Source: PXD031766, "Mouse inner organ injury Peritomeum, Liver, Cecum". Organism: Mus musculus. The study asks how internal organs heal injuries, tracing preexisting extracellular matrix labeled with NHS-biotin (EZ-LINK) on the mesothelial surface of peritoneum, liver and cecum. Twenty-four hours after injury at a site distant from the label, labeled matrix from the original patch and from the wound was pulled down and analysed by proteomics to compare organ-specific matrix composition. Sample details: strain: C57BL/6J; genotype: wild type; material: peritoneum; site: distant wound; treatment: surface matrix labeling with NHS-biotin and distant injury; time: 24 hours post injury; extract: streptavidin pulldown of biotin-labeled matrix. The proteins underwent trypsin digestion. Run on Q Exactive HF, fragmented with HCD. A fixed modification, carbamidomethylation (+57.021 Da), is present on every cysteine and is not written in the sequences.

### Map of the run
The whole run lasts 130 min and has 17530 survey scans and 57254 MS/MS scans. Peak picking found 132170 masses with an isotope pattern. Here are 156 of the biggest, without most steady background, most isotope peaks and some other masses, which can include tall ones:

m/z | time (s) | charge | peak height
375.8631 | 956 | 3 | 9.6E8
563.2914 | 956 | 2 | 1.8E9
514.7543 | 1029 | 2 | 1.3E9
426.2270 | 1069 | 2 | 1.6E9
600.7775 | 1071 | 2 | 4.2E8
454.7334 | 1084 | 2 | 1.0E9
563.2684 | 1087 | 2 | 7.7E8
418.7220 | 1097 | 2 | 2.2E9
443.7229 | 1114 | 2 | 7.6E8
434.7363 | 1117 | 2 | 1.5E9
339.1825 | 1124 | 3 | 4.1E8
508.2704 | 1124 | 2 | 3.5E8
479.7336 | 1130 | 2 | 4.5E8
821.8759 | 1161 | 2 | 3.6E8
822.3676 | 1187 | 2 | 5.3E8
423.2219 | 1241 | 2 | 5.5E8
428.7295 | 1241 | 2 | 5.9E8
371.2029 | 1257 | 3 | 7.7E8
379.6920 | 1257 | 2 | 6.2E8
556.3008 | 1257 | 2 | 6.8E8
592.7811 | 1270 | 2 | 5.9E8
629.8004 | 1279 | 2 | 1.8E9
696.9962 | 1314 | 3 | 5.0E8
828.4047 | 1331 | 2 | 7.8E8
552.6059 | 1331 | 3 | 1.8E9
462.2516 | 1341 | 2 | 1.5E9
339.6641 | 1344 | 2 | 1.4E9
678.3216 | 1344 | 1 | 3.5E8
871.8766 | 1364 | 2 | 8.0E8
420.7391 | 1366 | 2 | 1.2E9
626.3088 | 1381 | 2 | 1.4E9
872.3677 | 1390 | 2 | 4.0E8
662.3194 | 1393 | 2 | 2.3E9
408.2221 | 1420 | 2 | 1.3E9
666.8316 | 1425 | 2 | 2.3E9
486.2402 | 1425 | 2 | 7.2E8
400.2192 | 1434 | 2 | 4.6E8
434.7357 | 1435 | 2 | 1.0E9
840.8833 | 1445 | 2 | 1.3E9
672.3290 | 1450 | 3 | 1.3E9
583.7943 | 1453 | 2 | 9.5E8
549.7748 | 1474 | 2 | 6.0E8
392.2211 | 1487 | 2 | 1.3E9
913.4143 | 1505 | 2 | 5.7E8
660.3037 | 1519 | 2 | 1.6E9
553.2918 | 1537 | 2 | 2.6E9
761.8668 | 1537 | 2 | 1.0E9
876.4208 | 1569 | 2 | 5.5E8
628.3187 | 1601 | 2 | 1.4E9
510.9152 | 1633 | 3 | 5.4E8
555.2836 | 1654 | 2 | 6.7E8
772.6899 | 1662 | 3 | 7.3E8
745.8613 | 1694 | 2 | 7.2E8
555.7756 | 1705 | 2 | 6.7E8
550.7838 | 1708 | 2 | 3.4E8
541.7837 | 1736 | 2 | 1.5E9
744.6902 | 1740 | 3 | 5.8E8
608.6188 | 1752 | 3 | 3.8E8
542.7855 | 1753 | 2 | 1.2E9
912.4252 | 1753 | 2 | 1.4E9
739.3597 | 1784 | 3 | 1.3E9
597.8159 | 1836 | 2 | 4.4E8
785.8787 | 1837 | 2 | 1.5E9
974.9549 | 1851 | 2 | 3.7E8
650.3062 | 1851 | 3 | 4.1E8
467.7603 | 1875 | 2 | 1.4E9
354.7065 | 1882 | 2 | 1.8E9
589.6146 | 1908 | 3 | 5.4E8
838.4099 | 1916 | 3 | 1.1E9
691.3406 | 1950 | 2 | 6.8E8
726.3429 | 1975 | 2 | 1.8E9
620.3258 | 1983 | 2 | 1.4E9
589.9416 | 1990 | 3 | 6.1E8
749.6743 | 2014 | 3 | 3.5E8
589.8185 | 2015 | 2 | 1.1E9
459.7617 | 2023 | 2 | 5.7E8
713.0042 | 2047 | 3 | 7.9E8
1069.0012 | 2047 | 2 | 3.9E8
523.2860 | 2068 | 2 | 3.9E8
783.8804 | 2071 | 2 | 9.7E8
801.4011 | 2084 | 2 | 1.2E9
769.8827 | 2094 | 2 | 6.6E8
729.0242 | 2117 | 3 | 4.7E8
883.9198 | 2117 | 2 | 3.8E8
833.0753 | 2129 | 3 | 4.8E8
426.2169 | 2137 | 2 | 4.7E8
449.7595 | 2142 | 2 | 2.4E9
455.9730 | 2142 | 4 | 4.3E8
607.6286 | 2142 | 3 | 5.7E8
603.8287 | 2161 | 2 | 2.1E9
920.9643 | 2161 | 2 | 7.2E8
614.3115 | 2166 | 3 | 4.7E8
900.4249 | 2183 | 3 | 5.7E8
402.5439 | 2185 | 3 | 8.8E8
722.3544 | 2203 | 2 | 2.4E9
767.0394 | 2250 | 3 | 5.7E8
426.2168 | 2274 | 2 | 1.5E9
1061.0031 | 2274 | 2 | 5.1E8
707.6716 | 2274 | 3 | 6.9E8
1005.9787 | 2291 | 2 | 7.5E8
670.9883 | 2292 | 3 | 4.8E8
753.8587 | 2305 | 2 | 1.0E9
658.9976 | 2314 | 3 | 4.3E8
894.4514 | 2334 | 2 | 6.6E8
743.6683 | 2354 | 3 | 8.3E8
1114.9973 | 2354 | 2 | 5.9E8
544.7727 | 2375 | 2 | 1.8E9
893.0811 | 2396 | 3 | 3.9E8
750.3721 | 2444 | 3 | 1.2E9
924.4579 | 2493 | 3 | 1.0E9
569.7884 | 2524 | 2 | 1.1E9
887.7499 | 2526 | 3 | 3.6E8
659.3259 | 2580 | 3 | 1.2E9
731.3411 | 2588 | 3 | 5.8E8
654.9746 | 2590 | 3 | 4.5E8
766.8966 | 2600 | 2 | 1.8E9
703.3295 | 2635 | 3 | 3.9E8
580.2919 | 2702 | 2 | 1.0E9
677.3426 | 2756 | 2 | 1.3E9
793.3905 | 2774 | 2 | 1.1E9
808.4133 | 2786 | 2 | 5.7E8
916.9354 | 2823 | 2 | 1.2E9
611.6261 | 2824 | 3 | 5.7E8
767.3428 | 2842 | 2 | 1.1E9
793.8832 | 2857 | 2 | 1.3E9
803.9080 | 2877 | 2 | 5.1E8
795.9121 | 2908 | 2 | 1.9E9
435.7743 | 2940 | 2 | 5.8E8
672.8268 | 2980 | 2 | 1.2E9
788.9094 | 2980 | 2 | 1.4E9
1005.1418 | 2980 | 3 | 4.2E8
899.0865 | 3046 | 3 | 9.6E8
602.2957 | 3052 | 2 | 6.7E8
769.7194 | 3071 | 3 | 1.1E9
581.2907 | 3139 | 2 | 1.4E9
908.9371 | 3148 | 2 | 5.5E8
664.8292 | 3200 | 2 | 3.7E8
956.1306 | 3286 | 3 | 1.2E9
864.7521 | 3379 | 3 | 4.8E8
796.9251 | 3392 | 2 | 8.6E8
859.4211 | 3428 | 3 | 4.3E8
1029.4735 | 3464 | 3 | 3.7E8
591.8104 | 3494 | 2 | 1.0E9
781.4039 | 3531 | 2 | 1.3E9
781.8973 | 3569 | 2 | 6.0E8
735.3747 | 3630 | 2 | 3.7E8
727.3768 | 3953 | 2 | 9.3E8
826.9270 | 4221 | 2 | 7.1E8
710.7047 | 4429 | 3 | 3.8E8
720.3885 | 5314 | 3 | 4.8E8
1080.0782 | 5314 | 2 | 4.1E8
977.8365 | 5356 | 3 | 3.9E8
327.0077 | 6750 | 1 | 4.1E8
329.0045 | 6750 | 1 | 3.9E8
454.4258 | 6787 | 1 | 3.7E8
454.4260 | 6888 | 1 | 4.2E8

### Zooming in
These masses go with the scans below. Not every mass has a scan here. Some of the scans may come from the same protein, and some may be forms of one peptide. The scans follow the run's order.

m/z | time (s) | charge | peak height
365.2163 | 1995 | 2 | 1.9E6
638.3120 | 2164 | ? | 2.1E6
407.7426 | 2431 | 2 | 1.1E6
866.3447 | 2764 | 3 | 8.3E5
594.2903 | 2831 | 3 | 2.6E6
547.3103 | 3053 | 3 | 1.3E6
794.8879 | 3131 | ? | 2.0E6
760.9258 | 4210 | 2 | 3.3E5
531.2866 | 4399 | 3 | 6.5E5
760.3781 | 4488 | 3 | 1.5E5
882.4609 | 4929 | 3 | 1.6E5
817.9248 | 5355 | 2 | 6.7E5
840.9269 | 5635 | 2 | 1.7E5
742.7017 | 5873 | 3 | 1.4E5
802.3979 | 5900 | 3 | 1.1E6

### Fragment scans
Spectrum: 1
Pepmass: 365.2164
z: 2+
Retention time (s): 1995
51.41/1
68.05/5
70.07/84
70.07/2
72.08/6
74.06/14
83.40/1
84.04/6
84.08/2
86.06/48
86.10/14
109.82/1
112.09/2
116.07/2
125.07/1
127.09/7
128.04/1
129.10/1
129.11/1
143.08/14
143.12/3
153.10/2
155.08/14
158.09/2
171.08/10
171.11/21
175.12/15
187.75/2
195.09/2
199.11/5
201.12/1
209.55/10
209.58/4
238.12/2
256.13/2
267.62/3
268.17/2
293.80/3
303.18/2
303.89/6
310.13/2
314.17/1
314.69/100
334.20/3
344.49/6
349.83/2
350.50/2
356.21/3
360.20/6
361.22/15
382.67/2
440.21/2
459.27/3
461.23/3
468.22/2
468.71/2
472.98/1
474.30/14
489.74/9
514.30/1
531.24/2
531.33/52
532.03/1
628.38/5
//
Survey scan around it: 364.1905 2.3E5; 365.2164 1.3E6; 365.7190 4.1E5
Identified fragments: 175.12 [y1 +R] | 361.22 [y3 +SV] | 474.30 [y4 +L] | 531.33 [y5 +G] | 628.38 [y6 +P] | 314.69 [y6++] | 199.11 [b2 +TP] | 256.13 [b3 +G] | 158.09 [y1-NH3] | 514.30 [y5-NH3] | 238.12 [b3-H2O] | 74.06 [a1] | 171.11 [a2] | 356.21 [p-H2O++] | 127.09 [int(PG-CO)] | 155.08 [int(PG)] | 201.12 [int(LS)] | 268.17 [int(PGL)] | 70.07 [imm P] | 72.08 [imm V] | 86.10 [imm L/I] | 112.09 [imm R-NH3] | 129.11 [imm R]
Match: TPGLSVR - 98%
Source protein: Cartilage oligomeric matrix protein (Comp, Q9R0G6)

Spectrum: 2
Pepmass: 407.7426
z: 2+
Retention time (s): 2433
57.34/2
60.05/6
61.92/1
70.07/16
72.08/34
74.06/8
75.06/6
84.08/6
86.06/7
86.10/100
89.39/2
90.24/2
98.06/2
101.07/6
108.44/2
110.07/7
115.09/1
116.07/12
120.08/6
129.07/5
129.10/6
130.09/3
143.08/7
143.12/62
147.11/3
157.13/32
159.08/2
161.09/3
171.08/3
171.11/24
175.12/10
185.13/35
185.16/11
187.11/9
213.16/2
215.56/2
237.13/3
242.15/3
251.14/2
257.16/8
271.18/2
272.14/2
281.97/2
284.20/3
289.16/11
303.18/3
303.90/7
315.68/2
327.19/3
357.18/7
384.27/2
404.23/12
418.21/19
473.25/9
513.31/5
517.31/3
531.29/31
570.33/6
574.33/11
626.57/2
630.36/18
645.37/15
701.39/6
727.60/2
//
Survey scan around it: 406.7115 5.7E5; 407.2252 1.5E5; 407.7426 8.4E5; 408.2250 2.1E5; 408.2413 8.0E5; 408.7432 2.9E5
Identified fragments: 175.12 [y1 +R] | 289.16 [y2 +N] | 418.21 [y3 +E] | 531.29 [y4 +L] | 630.36 [y5 +V] | 315.68 [y5++] | 701.39 [y6 +A] | 185.13 [b2 +LA] | 284.20 [b3 +V] | 272.14 [y2-NH3] | 157.13 [a2] | 143.12 [int(AV-CO)] | 171.11 [int(AV)] | 185.16 [int(VL-CO)] | 213.16 [int(VL)] | 357.18 [int(LEN)] | 72.08 [imm V] | 86.10 [imm L/I]
Match: LAVLENR - 98%
Source protein: Matrilin-1 (Matn1, P51942)

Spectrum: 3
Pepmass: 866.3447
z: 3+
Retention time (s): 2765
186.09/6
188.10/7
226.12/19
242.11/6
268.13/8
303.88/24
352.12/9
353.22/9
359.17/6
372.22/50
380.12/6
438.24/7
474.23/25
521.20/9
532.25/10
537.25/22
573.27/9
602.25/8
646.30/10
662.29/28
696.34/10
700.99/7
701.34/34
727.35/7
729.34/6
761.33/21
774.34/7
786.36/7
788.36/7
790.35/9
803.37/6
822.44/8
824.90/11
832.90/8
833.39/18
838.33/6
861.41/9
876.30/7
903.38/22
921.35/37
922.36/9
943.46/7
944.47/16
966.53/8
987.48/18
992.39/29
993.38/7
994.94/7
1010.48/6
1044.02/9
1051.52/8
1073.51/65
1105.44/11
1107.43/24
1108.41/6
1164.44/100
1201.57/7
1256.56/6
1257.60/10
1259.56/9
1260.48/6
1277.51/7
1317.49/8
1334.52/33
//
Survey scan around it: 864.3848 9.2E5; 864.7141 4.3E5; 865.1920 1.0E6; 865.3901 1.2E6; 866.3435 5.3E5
Identified fragments: 372.22 [y3 +PQK] | 532.25 [y4 +C] | 646.30 [y5 +N] | 761.33 [y6 +D] | 921.35 [y7 +C] | 992.39 [y8 +A] | 1107.43 [y9 +D] | 1164.44 [y10 +G] | 573.27 [b5] | 701.34 [b6 +Q] | 788.36 [b7 +S] | 903.38 [b8 +D] | 1105.44 [b10 +SD] | 1277.51 [b12 +GD] | 1334.52 [b13 +G] | 1260.48 [b12-NH3] | 1317.49 [b13-NH3] | 226.12 [int(PQ)] | 359.17 [int(PNF)]
Match: VPNFDQSDSDGDGVGDACDNCPQK - 99%
Source protein: Cartilage oligomeric matrix protein (Comp, Q9R0G6)

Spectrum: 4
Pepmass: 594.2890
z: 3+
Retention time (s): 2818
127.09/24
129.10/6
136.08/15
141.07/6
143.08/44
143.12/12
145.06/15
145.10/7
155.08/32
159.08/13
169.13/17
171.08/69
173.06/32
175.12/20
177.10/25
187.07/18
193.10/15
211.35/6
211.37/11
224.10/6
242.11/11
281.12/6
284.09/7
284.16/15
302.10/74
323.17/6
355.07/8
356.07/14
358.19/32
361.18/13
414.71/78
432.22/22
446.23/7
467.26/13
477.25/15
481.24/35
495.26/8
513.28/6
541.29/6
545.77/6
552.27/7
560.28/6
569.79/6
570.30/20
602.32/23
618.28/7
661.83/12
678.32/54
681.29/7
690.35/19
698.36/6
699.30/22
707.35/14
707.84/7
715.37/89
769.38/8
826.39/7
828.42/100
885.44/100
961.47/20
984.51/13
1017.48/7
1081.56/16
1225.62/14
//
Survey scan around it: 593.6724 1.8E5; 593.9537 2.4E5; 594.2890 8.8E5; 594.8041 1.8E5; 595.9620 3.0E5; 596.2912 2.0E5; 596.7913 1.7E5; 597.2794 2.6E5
Identified fragments: 175.12 [y1 +R] | 432.22 [y4 +P[+15.9949]GS] | 602.32 [y6 +GL] | 715.37 [y7 +P[+15.9949]] | 358.19 [y7++] | 828.42 [y8 +P[+15.9949]] | 414.71 [y8++] | 885.44 [y9 +G] | 143.12 [a2] | 284.16 [int(P[+15.9949]GL)]
Match: GIQGDRGDPGP[+15.9949]P[+15.9949]GLP[+15.9949]GSR - 40%; alternatively other - 60%
Source protein: Collagen alpha-4(IV) chain (Col4a4, Q9QZR9), if the peptide is right

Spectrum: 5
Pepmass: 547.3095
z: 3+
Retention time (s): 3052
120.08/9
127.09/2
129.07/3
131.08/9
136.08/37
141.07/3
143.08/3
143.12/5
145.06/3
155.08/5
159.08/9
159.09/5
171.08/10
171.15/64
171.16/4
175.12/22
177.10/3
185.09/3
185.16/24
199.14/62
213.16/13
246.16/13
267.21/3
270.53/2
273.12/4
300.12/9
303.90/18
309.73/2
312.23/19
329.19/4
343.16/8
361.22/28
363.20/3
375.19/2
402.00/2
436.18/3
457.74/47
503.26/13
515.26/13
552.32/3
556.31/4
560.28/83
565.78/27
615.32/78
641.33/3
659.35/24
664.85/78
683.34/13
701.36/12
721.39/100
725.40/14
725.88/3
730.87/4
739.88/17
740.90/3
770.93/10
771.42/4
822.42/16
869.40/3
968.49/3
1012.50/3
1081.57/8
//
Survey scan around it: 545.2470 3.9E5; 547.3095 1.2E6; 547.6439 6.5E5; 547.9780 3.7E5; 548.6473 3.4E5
Identified fragments: 175.12 [y1 +R] | 361.22 [y3 +SV] | 701.36 [y6 +PQD] | 457.74 [y8++ +GR] | 515.26 [y9++ +D] | 565.78 [y10++ +T] | 615.32 [y11++ +V] | 664.85 [y12++ +V] | 721.39 [y13++ +I] | 770.93 [y14++ +V] | 199.14 [b2 +VV] | 312.23 [b3 +I] | 683.34 [y6-H2O] | 171.15 [a2] | 185.16 [int(VI-CO)] | 213.16 [int(VI)]
Match: VVIVVTDGRPQDSVR - 99%
Source protein: Matrilin-1 (Matn1, P51942)

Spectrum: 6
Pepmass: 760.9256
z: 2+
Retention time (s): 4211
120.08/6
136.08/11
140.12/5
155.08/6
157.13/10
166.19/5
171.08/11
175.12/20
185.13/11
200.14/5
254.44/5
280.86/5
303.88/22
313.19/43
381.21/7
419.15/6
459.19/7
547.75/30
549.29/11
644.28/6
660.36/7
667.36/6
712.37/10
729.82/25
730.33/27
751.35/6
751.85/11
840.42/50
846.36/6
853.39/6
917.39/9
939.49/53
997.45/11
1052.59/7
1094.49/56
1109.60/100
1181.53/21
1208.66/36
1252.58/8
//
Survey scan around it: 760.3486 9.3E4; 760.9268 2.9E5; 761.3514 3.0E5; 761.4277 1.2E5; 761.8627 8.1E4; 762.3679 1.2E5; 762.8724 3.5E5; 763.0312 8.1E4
Identified fragments: 175.12 [y1 +R] | 549.29 [y5] | 712.37 [y6 +Y] | 840.42 [y7 +Q] | 939.49 [y8 +V] | 1052.59 [y9 +L] | 1109.60 [y10 +G] | 1208.66 [y11 +V] | 185.13 [b2 +LA] | 313.19 [b3 +Q] | 660.36 [y12-NH3++] | 157.13 [a2] | 136.08 [imm Y]
Match: LAQVGLVQYSSSIR - 99%
Source protein: Matrilin-1 (Matn1, P51942)

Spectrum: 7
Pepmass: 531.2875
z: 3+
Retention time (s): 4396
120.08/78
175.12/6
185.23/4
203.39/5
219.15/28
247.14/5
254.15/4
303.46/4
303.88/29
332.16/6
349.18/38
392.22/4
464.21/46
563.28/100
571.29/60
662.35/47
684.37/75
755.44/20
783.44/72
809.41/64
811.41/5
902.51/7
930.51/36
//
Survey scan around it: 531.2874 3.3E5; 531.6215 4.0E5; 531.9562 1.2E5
Identified fragments: 175.12 [y1 +R] | 349.18 [y3 +SS] | 464.21 [y4 +D] | 563.28 [y5 +V] | 662.35 [y6 +V] | 809.41 [y7 +F] | 571.29 [b5] | 684.37 [b6 +L] | 783.44 [b7 +V] | 392.22 [b7++] | 930.51 [b8 +F] | 332.16 [y3-NH3] | 755.44 [a7] | 902.51 [a8] | 219.15 [int(VF-CO)] | 247.14 [int(VF)] | 120.08 [imm F]
Match: TRPTDLVFVVDSSR - 99%
Source protein: Matrilin-1 (Matn1, P51942)

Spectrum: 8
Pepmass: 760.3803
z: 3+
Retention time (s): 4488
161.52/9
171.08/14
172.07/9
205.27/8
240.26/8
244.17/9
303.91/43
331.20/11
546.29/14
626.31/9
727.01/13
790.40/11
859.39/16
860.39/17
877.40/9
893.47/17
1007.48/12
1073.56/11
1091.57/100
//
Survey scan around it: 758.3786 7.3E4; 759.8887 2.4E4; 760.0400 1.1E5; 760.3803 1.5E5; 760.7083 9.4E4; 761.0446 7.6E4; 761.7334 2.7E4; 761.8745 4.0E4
Identified fragments: 244.17 [y2 +PK] | 331.20 [y3 +S] | 893.47 [y8] | 1091.57 [y10 +PT] | 546.29 [y10++] | 877.40 [b8] | 1073.56 [y10-H2O] | 859.39 [b8-H2O] | 860.39 [b8-NH3]
Match: QPVSTYNSFYPTSNVVYSPK selected as M+1 - 90%
Source protein: Keratin-associated protein 15-1 (Krtap15-1, Q9QZU5) (or a close relative), a common contaminant

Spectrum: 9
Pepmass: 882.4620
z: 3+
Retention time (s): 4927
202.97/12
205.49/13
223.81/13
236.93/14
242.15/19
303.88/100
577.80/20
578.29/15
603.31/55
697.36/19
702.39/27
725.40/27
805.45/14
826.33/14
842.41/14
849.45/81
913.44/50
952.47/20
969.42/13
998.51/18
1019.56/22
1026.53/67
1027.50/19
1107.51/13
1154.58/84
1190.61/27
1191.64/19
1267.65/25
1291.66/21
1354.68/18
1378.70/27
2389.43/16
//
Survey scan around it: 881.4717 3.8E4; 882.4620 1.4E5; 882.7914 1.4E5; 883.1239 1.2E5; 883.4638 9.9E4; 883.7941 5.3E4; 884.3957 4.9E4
Identified fragments: 603.31 [y5] | 702.39 [y6 +V] | 849.45 [y7 +F] | 1019.56 [y9 +GL] | 1190.61 [y11 +GN] | 1291.66 [y12 +T] | 1378.70 [y13 +S] | 697.36 [b6] | 913.44 [b8 +SE] | 1026.53 [b9 +L] | 1154.58 [b10 +Q] | 577.80 [b10++] | 1267.65 [b11 +L] | 1354.68 [b12 +S] | 842.41 [b16++] | 242.15 [int(LQ)]
Match: TLNRPDSELQLSTGNGLFVNNDLK - 90%
Source protein: Alpha-1-antitrypsin 1-2 (Serpina1b, P22599) (or a close relative)

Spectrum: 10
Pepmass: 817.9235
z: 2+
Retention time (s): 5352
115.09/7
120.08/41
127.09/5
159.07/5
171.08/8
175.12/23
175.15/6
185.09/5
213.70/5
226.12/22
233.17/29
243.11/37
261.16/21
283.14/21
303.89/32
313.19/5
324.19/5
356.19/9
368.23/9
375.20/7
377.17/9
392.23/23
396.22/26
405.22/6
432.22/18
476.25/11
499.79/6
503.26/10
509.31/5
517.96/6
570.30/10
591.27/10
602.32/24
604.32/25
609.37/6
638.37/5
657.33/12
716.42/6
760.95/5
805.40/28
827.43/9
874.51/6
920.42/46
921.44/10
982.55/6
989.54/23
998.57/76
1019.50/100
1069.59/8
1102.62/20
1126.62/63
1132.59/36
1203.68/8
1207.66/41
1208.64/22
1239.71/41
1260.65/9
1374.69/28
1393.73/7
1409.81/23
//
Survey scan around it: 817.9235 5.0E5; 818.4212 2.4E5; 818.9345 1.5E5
Identified fragments: 175.12 [y1 +R] | 377.17 [y3 +SD] | 476.25 [y4 +V] | 591.27 [y5 +D] | 805.40 [y7 +TL] | 920.42 [y8 +D] | 1019.50 [y9 +V] | 1132.59 [y10 +I] | 1260.65 [y11 +Q] | 1374.69 [y12 +N] | 261.16 [b2 +FI] | 375.20 [b3 +N] | 503.26 [b4 +Q] | 233.17 [a2] | 356.19 [int(INQ)] | 120.08 [imm F]
Match: FINQIVDTLDVSDR - 99%
Source protein: Matrilin-1 (Matn1, P51942)

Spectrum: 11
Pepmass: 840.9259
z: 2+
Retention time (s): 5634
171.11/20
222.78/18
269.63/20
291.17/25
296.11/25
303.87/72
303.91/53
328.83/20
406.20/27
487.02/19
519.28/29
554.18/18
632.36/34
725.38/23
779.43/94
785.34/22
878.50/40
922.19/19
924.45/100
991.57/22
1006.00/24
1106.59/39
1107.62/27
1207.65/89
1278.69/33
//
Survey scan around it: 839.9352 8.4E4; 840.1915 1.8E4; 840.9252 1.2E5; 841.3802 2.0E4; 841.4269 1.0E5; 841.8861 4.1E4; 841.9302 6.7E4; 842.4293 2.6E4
Identified fragments: 291.17 [y3 +GSK] | 406.20 [y4 +D] | 519.28 [y5 +I] | 632.36 [y6 +L] | 779.43 [y7 +F] | 878.50 [y8 +V] | 991.57 [y9 +L] | 1106.59 [y10 +D] | 1207.65 [y11 +T] | 1278.69 [y12 +A] | 785.34 [b10-H2O]
Match: GGGSGSATDLVFLIDGSK - 99%
Source protein: Matrilin-1 (Matn1, P51942)

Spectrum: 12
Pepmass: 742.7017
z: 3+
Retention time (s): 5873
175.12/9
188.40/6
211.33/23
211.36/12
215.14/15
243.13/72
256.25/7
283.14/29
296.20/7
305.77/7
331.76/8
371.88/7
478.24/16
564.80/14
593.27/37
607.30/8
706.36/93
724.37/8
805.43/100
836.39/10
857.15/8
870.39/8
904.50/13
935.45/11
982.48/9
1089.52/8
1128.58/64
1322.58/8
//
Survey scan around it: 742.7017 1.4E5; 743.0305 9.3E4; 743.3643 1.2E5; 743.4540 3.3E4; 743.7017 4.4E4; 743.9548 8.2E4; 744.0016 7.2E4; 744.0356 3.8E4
Identified fragments: 175.12 [y1 +R] | 478.24 [y4 +TAM] | 593.27 [y5 +D] | 706.36 [y6 +L] | 805.43 [y7 +V] | 904.50 [y8 +V] | 836.39 [b7] | 935.45 [b8 +V] | 1322.58 [b12] | 283.14 [a2] | 215.14 [int(EL-CO)] | 243.13 [int(EL)]
Match: FYEGPELVADSNVVLDTAMR - 90%
Source protein: Cartilage oligomeric matrix protein (Comp, Q9R0G6)

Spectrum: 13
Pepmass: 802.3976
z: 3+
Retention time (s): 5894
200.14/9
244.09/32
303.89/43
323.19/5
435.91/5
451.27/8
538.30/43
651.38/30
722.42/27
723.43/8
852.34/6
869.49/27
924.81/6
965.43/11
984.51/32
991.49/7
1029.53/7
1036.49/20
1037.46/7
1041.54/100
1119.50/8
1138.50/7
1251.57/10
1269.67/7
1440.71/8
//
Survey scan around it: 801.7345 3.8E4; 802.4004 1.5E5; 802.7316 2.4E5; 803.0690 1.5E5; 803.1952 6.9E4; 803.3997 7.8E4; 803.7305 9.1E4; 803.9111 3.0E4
Identified fragments: 451.27 [y3 +LYR] | 538.30 [y4 +S] | 651.38 [y5 +I] | 722.42 [y6 +A] | 869.49 [y7 +F] | 984.51 [y8 +D] | 1041.54 [y9 +G] | 244.09 [b2 +DQ] | 852.34 [b8] | 965.43 [b9 +I] | 1036.49 [b10 +A] | 1251.57 [b12 +TN] | 1029.53 [y19-NH3++] | 1119.50 [b11-H2O]
Match: DQSPASHEIATNLGDFAISLYR - 99%
Source protein: Alpha-1-antitrypsin 1-2 (Serpina1b, P22599) (or a close relative)

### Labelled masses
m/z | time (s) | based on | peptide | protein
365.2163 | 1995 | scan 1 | TPGLSVR | Comp
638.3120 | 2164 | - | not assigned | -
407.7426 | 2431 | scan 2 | LAVLENR | Matn1
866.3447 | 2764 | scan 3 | VPNFDQSDSDGDGVGDACDNCPQK | Comp
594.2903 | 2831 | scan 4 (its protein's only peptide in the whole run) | GIQGDRGDPGP[+15.9949]P[+15.9949]GLP[+15.9949]GSR (only a guess) | Col4a4, if the peptide is right (rests on one peptide)
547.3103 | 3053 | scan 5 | VVIVVTDGRPQDSVR | Matn1
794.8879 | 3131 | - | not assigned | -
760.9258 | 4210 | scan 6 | LAQVGLVQYSSSIR | Matn1
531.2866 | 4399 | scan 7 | TRPTDLVFVVDSSR | Matn1
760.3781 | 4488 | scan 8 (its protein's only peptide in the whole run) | QPVSTYNSFYPTSNVVYSPK selected as M+1 | Krtap15-1 (or a close relative), a contaminant (rests on one peptide)
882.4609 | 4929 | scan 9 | TLNRPDSELQLSTGNGLFVNNDLK | Serpina1b (or a close relative)
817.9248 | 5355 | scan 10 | FINQIVDTLDVSDR | Matn1
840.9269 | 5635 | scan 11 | GGGSGSATDLVFLIDGSK | Matn1
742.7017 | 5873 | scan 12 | FYEGPELVADSNVVLDTAMR | Comp
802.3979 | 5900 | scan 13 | DQSPASHEIATNLGDFAISLYR | Serpina1b (or a close relative)

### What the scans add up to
- Scans 1, 3 and 12: 3 peptides of Cartilage oligomeric matrix protein (Comp, Q9R0G6). These scans cover residues 78-84, 388-411 and 697-716 of its 755 residues.
- Scans 2, 5, 6, 7, 10 and 11: 6 peptides of Matrilin-1 (Matn1, P51942). These scans cover residues 41-54, 152-166, 271-288, 301-328 and 492-498 of its 500 residues.
- Scans 9 and 13: 2 peptides of Alpha-1-antitrypsin 1-2 (Serpina1b, P22599). These scans cover residues 36-57 and 120-143 of its 413 residues. Each could also come from a close relative.